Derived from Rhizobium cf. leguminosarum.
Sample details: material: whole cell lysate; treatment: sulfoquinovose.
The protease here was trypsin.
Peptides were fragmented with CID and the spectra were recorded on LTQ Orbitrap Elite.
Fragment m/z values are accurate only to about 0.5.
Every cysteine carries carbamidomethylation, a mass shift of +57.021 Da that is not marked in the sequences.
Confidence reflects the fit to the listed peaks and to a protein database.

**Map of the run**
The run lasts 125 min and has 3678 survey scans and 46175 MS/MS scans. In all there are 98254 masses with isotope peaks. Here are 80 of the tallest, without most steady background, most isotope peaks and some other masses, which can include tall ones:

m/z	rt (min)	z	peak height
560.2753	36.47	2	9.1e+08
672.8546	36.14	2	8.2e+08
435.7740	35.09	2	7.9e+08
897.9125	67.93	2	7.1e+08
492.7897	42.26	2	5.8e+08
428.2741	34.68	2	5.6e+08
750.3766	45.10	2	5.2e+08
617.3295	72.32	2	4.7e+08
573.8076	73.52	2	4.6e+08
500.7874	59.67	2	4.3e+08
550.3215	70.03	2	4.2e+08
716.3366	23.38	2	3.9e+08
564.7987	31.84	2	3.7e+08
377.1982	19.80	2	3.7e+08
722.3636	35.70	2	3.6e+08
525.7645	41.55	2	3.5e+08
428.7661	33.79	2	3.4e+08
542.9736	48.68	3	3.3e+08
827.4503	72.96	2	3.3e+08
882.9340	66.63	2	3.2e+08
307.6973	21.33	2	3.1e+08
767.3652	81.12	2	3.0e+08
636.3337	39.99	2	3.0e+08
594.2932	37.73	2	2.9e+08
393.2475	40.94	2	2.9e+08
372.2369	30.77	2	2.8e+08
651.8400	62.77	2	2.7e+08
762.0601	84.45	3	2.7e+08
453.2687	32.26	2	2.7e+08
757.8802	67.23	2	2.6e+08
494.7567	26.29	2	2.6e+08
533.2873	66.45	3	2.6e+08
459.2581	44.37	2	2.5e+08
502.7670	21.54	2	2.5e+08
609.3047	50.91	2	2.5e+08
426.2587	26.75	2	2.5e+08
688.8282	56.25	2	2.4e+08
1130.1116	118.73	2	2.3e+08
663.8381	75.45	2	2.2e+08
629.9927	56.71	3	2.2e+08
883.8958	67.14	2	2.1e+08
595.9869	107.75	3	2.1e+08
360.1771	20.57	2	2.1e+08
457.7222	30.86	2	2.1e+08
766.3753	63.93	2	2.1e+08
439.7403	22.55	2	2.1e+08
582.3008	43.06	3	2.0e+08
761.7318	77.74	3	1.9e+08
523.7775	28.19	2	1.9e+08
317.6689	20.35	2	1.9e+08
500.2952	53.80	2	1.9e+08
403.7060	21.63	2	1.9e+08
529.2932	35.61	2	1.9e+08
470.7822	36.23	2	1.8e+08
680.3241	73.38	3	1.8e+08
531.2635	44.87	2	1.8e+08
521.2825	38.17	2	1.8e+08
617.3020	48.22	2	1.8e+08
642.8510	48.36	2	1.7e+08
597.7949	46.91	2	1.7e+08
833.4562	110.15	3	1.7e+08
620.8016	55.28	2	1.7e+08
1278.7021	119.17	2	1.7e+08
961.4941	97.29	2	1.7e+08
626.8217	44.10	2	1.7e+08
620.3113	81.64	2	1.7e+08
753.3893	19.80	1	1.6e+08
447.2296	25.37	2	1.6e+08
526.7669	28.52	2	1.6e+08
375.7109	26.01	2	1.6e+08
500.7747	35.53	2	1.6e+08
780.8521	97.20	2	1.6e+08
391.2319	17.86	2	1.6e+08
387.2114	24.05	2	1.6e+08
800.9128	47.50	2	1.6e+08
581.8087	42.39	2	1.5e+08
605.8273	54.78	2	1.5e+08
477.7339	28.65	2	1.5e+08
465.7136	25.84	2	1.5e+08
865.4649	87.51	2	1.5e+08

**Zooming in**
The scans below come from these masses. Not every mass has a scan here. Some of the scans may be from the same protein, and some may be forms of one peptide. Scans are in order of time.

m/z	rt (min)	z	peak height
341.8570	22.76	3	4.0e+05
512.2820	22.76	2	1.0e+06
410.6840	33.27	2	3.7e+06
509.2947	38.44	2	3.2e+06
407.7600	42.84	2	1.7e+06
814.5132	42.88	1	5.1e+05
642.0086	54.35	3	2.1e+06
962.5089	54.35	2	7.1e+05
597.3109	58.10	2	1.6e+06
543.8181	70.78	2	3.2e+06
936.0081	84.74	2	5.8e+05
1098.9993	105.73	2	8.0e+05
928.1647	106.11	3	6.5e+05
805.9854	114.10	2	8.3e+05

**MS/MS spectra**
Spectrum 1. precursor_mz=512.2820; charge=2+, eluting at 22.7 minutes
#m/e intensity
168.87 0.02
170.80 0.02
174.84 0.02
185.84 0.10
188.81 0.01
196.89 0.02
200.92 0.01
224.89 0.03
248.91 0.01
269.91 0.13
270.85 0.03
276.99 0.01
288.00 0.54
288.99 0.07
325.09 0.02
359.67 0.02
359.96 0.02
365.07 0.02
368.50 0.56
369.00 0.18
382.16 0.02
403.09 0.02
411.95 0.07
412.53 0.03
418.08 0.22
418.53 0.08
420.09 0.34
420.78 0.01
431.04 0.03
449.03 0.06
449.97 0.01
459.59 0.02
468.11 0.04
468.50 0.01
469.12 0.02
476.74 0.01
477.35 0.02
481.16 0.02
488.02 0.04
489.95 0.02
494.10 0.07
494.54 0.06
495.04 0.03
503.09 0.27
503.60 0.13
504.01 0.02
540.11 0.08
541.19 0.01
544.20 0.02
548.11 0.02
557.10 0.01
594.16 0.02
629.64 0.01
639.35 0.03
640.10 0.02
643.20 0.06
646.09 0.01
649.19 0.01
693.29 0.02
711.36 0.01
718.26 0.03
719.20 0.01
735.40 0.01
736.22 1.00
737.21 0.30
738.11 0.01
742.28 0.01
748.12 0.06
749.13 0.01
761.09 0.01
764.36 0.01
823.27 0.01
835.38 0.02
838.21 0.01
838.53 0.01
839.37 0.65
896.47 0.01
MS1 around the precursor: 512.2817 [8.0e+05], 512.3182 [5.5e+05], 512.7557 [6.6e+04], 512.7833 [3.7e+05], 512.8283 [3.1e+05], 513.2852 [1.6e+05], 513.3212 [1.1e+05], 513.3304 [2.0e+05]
Ion assignments:
y1	174.84
b3-H2O	269.91
b3 or y2	288.00
y6 2+ or b7 2+	368.50
y3	403.09
y7 2+	418.08
prec-H2O 2+	503.09
y4	540.11
y4 iso1	541.19
y5	639.35
y6	736.22
y6 iso1	737.21
Hits:
- STVPVHDIR (prob. 99%)
Protein: Glycosyl transferase (A4U53_03155, A0A179BT17, Rhizobium leguminosarum)

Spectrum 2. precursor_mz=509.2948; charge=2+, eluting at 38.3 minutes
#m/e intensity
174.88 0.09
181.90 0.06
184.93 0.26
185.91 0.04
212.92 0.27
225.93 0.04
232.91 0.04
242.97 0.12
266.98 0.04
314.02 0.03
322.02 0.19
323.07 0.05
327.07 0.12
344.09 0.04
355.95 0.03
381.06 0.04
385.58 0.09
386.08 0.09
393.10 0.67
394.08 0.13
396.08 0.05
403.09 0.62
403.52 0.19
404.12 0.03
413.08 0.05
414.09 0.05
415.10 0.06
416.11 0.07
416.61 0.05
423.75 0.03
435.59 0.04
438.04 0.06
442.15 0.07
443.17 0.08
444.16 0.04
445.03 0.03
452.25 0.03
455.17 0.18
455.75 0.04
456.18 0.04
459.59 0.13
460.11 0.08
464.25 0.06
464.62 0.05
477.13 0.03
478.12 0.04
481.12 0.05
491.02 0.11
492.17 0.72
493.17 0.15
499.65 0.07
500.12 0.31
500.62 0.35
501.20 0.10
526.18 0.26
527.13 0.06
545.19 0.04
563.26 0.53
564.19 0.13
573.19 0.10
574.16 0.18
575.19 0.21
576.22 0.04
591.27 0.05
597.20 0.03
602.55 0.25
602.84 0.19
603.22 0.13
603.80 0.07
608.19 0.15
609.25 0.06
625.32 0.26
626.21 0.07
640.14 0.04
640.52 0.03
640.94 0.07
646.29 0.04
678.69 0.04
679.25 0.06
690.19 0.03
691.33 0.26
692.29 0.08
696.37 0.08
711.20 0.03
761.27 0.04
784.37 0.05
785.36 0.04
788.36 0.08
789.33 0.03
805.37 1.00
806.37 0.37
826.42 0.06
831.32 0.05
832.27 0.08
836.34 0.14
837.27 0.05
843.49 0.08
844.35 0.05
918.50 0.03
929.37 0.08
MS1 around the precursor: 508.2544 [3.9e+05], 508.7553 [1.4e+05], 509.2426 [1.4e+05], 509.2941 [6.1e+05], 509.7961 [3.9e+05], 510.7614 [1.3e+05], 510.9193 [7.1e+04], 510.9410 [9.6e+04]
Ion assignments:
y1	174.88
b2	212.92
y2	322.02
b3	327.07
y3	393.10
y3 iso1	394.08
y7 2+	403.09
b4	455.17
y8 2+	459.59
y4	492.17
y4 iso1	493.17
prec-H2O 2+	500.62
b5	526.18
b5 iso1	527.13
y5	563.26
y5 iso1	564.19
b6-NH3	608.19
b6-NH3 iso1	609.25
b6	625.32
b6 iso1	626.21
b7-NH3	679.25
y6	691.33
y6 iso1	692.29
b7	696.37
y7-NH3	788.36
y7-NH3 iso1	789.33
y7	805.37
y7 iso1	806.37
b8-NH3	826.42
b8	843.49
b8 iso1	844.35
y8	918.50
Hits:
- VLNQAVAFR (prob. 99%)
Protein: Glycosyl transferase (A4U53_03155, A0A179BT17, Rhizobium leguminosarum)

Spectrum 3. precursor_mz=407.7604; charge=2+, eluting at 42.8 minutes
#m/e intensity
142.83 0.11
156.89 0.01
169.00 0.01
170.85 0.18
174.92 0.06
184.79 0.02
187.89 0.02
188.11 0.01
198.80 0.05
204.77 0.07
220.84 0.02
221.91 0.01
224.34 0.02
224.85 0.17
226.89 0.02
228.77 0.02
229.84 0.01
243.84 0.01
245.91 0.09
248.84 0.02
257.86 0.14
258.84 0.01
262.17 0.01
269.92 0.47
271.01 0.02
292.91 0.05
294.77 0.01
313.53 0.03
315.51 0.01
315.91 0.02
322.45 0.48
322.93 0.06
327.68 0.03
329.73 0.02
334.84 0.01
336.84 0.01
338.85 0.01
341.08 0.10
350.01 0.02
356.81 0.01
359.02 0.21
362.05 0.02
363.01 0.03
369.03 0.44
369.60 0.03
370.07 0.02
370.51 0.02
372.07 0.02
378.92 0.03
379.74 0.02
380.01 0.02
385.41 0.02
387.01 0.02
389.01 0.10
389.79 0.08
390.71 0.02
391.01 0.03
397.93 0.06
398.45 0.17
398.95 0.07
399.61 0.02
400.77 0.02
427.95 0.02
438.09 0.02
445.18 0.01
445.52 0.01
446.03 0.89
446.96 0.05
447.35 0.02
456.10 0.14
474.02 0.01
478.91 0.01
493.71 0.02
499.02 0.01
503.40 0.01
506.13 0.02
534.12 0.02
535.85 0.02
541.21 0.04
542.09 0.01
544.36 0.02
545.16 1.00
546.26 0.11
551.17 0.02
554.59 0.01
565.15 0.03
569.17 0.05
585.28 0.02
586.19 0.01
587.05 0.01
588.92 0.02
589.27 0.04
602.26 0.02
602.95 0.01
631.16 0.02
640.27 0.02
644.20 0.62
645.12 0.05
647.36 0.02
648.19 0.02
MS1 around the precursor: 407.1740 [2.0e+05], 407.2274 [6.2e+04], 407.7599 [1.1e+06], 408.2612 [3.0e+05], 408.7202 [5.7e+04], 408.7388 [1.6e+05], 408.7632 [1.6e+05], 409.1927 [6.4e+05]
Ion assignments:
a2	142.83
b2	170.85
y1	174.92
y2	245.91
b3	269.92
y6 2+	322.45
a4 or y3-H2O	341.08
y3	359.02
b4	369.03
prec-H2O 2+	398.45
y4	446.03
y4 iso1	446.96
b5	456.10
a6	541.21
y5	545.16
y5 iso1	546.26
b6-H2O	551.17
b6	569.17
b7	640.27
y6	644.20
y6 iso1	645.12
Hits:
- GLVVSIAR (prob. 99%)
Protein: Glycosyl transferase (A4U53_03155, A0A179BT17, Rhizobium leguminosarum)

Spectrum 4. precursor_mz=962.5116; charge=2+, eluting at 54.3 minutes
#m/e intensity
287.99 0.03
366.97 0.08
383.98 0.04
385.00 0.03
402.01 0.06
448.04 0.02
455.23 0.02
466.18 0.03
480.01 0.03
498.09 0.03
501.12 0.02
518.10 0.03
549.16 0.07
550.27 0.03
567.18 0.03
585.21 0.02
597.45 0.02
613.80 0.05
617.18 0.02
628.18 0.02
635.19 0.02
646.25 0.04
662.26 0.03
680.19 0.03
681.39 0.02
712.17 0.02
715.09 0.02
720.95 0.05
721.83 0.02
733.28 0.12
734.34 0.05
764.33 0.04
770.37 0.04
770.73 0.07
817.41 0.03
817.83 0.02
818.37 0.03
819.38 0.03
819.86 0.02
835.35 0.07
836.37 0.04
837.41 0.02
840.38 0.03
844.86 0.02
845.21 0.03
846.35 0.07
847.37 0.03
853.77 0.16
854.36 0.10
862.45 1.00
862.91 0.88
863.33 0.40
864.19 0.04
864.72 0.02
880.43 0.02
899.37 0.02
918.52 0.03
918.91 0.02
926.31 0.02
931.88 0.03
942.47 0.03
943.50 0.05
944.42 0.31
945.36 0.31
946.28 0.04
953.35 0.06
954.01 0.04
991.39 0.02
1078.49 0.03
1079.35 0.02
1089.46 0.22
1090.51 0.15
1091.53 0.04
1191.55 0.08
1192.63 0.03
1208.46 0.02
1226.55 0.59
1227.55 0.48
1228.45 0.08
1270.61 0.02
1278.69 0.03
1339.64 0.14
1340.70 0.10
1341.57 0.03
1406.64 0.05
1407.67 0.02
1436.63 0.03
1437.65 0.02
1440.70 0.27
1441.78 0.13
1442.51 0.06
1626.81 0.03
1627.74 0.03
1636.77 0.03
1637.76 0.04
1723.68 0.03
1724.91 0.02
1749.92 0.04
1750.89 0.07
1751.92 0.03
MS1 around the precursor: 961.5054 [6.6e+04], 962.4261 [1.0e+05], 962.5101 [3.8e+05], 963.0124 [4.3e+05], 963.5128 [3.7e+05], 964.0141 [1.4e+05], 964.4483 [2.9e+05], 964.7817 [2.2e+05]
Ion assignments:
y2	287.99
b5-H2O	466.18
y4-NH3	501.12
y4	518.10
b6-H2O	567.18
b6	585.21
y10 2+	613.80
y5-H2O	628.18
y5	646.25
y6	733.28
y6 iso1	734.34
y13 2+	770.37
b8-H2O	817.41
b8	835.35
b8 iso1	836.37
y7	846.35
y7 iso1	847.37
y15-H2O 2+ or y15-NH3 2+	853.77
y15 2+	862.45
y16 2+	918.91
y8-H2O	942.47
b10	1078.49
b10 iso1	1079.35
y9	1089.46
y9 iso1	1090.51
b11	1191.55
b11 iso1	1192.63
y10-H2O	1208.46
y10	1226.55
y10 iso1	1227.55
b12	1278.69
y11	1339.64
y11 iso1	1340.70
b13	1406.64
b13 iso1	1407.67
y12	1440.70
y12 iso1	1441.78
y14	1626.81
y14 iso1	1627.74
b15	1636.77
b15 iso1	1637.76
b16	1749.92
Hits:
- SLPSVTIHENLSQTEIR (prob. 99%)
Protein: Glycosyl transferase (A4U53_03155, A0A179BT17, Rhizobium leguminosarum)

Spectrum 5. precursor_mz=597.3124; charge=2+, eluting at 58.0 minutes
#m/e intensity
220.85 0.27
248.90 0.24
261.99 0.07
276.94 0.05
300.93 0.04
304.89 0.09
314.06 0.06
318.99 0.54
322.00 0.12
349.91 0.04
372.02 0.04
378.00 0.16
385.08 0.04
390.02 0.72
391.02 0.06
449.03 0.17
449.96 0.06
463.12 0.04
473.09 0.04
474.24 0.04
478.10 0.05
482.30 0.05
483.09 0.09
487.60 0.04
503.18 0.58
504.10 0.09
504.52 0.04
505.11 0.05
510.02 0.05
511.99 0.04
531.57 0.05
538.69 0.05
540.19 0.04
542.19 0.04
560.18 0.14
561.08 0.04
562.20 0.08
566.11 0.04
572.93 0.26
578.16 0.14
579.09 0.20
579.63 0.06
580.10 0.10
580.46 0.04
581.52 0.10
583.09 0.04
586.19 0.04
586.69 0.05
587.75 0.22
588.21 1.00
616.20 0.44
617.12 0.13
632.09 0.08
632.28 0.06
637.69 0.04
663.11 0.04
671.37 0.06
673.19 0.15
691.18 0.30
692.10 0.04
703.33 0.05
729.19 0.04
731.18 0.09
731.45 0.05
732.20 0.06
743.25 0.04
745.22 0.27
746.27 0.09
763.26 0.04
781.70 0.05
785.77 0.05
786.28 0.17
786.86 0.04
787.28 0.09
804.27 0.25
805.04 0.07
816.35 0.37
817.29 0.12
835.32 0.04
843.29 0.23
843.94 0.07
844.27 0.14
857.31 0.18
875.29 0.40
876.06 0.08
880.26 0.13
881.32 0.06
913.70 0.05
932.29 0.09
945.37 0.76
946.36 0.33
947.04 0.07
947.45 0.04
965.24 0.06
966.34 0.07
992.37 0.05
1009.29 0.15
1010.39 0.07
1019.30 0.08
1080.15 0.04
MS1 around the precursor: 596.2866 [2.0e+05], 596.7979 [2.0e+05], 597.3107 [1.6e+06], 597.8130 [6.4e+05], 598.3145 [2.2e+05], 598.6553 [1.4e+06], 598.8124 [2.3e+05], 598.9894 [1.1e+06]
Ion assignments:
a2	220.85
b2	248.90
y2	261.99
y3	318.99
y4-H2O	372.02
b3	378.00
y4	390.02
y4 iso1	391.02
b4	449.03
b4 iso1	449.96
y5	503.18
y5 iso1	504.10
b5-H2O	560.18
b5-H2O iso1	561.08
b5	578.16
prec-H2O 2+	588.21
y6	616.20
y6 iso1	617.12
b6-H2O	673.19
b6	691.18
b6 iso1	692.10
y7	745.22
y7 iso1	746.27
b7-H2O	786.28
b7	804.27
y8	816.35
y8 iso1	817.29
b8-H2O	857.31
b8	875.29
b9	932.29
y9	945.37
y9 iso1	946.36
b10	1019.30
Hits:
- TFEAEILAGSR (prob. 99%)
Protein: Glycosyl transferase (A4U53_03155, A0A179BT17, Rhizobium leguminosarum)

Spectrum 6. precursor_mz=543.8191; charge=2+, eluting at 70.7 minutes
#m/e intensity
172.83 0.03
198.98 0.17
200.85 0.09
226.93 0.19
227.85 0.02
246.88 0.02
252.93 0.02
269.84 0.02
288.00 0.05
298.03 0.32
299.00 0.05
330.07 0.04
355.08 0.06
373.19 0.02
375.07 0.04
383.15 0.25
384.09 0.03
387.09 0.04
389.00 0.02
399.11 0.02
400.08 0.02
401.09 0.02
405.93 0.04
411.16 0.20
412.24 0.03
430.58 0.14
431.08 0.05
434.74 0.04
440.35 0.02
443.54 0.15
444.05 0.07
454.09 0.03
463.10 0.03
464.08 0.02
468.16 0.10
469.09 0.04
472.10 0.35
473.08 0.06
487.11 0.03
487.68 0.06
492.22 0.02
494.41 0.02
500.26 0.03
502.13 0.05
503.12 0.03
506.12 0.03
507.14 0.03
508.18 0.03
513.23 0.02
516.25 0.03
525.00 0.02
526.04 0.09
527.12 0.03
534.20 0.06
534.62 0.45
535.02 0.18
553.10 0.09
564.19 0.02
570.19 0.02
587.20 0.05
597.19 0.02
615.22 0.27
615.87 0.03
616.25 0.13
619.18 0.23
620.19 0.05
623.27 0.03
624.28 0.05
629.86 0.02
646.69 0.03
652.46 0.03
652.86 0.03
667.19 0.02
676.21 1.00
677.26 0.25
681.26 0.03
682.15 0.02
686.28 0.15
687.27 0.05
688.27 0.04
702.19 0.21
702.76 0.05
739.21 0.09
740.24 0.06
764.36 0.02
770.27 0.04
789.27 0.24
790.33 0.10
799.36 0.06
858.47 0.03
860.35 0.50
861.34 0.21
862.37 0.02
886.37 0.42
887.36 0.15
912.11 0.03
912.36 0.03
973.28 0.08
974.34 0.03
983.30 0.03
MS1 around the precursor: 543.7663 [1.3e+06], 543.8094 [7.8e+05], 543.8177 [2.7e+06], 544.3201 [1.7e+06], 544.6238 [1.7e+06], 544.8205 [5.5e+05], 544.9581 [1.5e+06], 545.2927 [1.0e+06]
Ion assignments:
a2	198.98
b2	226.93
b3	298.03
y3	375.07
a4	383.15
b4	411.16
b4 iso1	412.24
y8 2+	430.58
y4-H2O	454.09
b5	468.16
b5 iso1	469.09
y4	472.10
y4 iso1	473.08
prec-H2O 2+	534.62
b6-H2O	597.19
b6	615.22
y5	619.18
y5 iso1	620.19
y6	676.21
y6 iso1	677.26
y7	789.27
y7 iso1	790.33
y8	860.35
y8 iso1	861.34
b9	912.36
Hits:
- LLALGFPAER (prob. 99%)
Protein: Glycosyl transferase (A4U53_03155, A0A179BT17, Rhizobium leguminosarum)

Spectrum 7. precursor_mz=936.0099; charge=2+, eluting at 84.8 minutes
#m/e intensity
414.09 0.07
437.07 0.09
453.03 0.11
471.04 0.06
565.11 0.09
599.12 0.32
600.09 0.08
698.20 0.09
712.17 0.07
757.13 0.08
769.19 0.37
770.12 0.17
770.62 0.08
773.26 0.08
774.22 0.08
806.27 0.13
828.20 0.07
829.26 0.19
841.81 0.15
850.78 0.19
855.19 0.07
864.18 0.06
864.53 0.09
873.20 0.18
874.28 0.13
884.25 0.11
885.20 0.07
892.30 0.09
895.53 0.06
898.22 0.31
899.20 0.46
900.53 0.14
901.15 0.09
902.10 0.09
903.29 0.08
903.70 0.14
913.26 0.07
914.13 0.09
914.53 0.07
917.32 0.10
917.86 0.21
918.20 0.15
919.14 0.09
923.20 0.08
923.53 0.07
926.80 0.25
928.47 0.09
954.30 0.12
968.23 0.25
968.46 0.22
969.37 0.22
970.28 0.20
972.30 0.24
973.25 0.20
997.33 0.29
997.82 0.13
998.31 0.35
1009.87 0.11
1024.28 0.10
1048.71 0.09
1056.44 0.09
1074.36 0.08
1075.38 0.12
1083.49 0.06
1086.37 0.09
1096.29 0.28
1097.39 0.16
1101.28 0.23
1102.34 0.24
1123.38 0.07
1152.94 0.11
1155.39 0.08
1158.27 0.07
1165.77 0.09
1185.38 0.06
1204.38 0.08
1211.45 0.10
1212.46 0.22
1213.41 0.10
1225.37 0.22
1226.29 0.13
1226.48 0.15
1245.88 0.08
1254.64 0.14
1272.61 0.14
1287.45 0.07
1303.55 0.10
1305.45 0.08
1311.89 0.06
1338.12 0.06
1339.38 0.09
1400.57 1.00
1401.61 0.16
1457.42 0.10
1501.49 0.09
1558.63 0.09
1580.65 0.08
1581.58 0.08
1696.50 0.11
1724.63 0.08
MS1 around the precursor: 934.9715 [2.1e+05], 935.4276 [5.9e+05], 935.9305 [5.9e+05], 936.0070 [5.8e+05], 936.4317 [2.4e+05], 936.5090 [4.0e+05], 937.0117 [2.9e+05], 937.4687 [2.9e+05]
Ion assignments:
y4	414.09
b6-H2O	453.03
b6	471.04
y6	599.12
y6 iso1	600.09
y7	698.20
y8	829.26
y17 2+	850.78
prec-H2O 2+	926.80
y9	928.47
y10	1075.38
b12-H2O	1155.39
y11	1204.38
b13-H2O	1254.64
b13	1272.61
y12	1303.55
y13	1400.57
y13 iso1	1401.61
b15	1457.42
y14	1501.49
y15	1558.63
b18	1724.63
Hits:
- VAAAGTPVEFVMVGQGPLK (prob. 98%)
Protein: Glycosyl transferase (A4U53_03155, A0A179BT17, Rhizobium leguminosarum)

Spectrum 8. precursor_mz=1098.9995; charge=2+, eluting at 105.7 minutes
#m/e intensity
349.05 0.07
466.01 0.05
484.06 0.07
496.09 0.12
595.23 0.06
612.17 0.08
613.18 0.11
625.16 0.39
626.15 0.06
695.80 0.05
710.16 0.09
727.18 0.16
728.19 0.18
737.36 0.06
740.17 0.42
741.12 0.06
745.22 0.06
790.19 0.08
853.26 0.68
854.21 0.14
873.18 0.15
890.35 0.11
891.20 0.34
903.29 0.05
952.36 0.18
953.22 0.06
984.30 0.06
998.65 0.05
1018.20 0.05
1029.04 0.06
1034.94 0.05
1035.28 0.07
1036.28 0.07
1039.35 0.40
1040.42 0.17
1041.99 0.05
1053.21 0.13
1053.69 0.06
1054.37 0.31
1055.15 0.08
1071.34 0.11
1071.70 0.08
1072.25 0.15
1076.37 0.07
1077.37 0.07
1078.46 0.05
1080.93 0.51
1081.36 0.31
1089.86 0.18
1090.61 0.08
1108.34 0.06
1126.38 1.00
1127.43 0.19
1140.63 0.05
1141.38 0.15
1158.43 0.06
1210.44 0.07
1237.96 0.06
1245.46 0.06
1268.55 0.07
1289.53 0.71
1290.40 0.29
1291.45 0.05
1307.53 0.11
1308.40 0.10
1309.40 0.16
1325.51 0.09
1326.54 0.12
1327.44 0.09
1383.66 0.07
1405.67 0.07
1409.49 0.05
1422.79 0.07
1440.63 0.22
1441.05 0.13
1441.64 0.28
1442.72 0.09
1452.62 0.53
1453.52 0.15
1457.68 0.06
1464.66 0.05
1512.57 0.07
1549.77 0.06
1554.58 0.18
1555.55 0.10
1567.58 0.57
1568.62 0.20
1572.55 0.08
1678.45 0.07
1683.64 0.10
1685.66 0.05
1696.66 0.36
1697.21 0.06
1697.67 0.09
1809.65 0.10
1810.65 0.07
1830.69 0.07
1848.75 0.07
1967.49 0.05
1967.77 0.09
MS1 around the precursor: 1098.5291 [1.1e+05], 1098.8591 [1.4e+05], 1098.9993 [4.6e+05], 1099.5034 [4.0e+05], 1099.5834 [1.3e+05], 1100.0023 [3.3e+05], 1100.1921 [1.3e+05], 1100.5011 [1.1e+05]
Ion assignments:
y3	349.05
b5-NH3	484.06
y4	496.09
b6-H2O	612.17
b6-NH3	613.18
y5	625.16
y5 iso1	626.15
b7-H2O	727.18
b7-NH3	728.19
y6	740.17
y6 iso1	741.12
b7	745.22
y7	853.26
y7 iso1	854.21
b8-H2O	890.35
b8-NH3	891.20
y8	952.36
y8 iso1	953.22
y17 2+	984.30
y18 2+	1034.94
y9	1039.35
y9 iso1	1040.42
b9-NH3	1054.37
b9	1071.34
prec-H2O 2+	1089.86
y10-H2O	1108.34
y10	1126.38
y10 iso1	1127.43
b10-NH3	1141.38
b10	1158.43
b11	1245.46
y11	1289.53
y11 iso1	1290.40
b12-H2O	1326.54
b13-NH3	1440.63
y12	1452.62
y12 iso1	1453.52
b13	1457.68
b14-H2O	1554.58
y13	1567.58
y13 iso1	1568.62
b14	1572.55
b15-H2O	1683.64
y14	1696.66
y15	1809.65
y15 iso1	1810.65
b16-H2O	1830.69
b16	1848.75
y17	1967.77
Hits:
- QTGTLEDYYSSVLDEFSSR (prob. 99%)
Protein: Glycosyl transferase (A4U53_03155, A0A179BT17, Rhizobium leguminosarum)

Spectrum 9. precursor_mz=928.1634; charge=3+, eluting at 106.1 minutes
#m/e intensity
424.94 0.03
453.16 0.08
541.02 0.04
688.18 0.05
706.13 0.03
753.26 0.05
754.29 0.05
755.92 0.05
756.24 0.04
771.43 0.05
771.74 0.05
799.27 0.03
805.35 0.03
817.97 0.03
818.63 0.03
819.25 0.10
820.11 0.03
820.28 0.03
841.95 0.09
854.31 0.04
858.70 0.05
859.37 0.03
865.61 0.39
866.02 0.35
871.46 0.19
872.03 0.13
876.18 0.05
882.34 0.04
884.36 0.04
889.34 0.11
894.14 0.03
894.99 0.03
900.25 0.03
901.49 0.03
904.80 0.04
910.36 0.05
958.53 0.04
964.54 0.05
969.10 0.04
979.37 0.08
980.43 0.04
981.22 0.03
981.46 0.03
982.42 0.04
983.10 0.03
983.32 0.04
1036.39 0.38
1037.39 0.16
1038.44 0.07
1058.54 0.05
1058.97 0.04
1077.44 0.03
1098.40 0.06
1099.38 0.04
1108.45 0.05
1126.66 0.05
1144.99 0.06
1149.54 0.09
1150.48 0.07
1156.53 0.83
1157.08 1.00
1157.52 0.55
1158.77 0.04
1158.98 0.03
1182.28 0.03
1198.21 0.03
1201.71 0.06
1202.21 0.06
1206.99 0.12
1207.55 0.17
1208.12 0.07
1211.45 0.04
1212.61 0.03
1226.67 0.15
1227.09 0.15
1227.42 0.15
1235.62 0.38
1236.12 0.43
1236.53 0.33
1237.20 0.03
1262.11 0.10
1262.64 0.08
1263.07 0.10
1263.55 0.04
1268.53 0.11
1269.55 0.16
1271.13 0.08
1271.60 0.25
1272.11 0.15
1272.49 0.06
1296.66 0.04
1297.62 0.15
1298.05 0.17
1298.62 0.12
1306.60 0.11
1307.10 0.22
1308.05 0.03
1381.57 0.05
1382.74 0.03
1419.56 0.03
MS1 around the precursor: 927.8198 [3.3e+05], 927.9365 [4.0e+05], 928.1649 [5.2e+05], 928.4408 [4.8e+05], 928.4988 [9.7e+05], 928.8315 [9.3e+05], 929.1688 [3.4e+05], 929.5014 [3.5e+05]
Ion assignments:
y14 2+	755.92
y16 2+ or y25 3+	871.46
y21 2+	1157.08
y22 2+	1207.55
y23-H2O 2+	1226.67
y23 2+	1236.12
y11	1268.53
b25 2+	1269.55
y24 2+	1271.60
y25 2+	1307.10
Hits:
- VAAAGTPVEFVMVGQGPLKEEIEALAR (prob. 99%)
Protein: Glycosyl transferase (A4U53_03155, A0A179BT17, Rhizobium leguminosarum)

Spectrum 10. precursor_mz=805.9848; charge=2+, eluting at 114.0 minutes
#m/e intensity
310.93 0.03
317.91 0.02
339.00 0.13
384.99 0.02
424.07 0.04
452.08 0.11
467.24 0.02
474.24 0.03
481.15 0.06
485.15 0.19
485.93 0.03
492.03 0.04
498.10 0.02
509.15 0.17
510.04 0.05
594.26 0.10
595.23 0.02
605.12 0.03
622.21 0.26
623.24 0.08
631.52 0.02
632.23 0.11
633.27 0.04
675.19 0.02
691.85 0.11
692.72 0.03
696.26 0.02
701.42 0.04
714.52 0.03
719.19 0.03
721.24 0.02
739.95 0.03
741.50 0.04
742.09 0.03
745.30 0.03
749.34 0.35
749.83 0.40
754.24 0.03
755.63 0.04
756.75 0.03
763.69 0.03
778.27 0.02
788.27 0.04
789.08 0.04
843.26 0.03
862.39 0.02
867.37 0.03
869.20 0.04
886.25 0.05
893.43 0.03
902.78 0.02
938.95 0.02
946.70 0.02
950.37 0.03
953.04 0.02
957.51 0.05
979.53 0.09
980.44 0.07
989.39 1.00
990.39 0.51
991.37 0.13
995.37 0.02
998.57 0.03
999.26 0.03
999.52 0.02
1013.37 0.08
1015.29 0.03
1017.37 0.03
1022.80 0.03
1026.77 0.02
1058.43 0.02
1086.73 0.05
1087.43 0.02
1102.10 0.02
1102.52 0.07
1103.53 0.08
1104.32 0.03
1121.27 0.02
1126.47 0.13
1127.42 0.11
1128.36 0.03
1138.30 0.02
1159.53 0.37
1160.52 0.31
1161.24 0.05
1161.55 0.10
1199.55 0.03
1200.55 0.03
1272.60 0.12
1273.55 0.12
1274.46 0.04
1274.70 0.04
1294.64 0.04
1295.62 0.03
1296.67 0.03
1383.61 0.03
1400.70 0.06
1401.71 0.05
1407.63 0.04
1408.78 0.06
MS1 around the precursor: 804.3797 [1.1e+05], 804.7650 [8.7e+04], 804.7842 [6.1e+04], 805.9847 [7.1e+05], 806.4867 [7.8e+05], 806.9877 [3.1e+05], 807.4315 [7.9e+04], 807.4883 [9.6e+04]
Ion assignments:
b3	339.00
a4	424.07
b4	452.08
a5	481.15
y5	485.15
b5-NH3	492.03
b5	509.15
b5 iso1	510.04
a6	594.26
b6-NH3	605.12
b6	622.21
b6 iso1	623.24
y6	632.23
y6 iso1	633.27
y7	745.30
y14 2+	749.83
b9	979.53
b9 iso1	980.44
y9	989.39
y9 iso1	990.39
y10	1102.52
b10	1126.47
b10 iso1	1127.42
y11	1159.53
y11 iso1	1160.52
y12	1272.60
y12 iso1	1273.55
b12	1294.64
b12 iso1	1295.62
y13-NH3	1383.61
y13	1400.70
y13 iso1	1401.71
b13	1407.63
Hits:
- IPQIGLPFLFPAIGK (prob. 65%)
- IPQIGIPFLFPAIGK (prob. 30%)
Protein: Glycosyl transferase (A4U53_03155, A0A179BT17, Rhizobium leguminosarum)

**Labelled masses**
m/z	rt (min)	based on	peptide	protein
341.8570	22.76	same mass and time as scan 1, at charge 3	STVPVHDIR	Glycosyl transferase (A0A179BT17)
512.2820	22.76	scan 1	STVPVHDIR	Glycosyl transferase (A0A179BT17)
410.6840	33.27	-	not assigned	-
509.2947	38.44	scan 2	VLNQAVAFR	Glycosyl transferase (A0A179BT17)
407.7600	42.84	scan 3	GLVVSIAR	Glycosyl transferase (A0A179BT17)
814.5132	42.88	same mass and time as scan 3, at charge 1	GLVVSIAR	Glycosyl transferase (A0A179BT17)
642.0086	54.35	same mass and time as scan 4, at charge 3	SLPSVTIHENLSQTEIR	Glycosyl transferase (A0A179BT17)
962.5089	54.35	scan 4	SLPSVTIHENLSQTEIR	Glycosyl transferase (A0A179BT17)
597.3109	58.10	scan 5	TFEAEILAGSR	Glycosyl transferase (A0A179BT17)
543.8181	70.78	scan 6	LLALGFPAER	Glycosyl transferase (A0A179BT17)
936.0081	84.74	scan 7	VAAAGTPVEFVMVGQGPLK	Glycosyl transferase (A0A179BT17)
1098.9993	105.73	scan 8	QTGTLEDYYSSVLDEFSSR	Glycosyl transferase (A0A179BT17)
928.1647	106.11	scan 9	VAAAGTPVEFVMVGQGPLKEEIEALAR	Glycosyl transferase (A0A179BT17)
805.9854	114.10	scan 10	IPQIGLPFLFPAIGK (I or L uncertain)	Glycosyl transferase (A0A179BT17)

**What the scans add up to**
- Scans 1, 2, 3, 4, 5, 6, 7, 8, 9 and 10: 10 peptides of Glycosyl transferase (A4U53_03155, A0A179BT17, Rhizobium leguminosarum). These scans cover residues 19-38, 47-55, 69-83, 161-170, 193-200, 217-243, 245-261 and 362-380 of its 383 residues.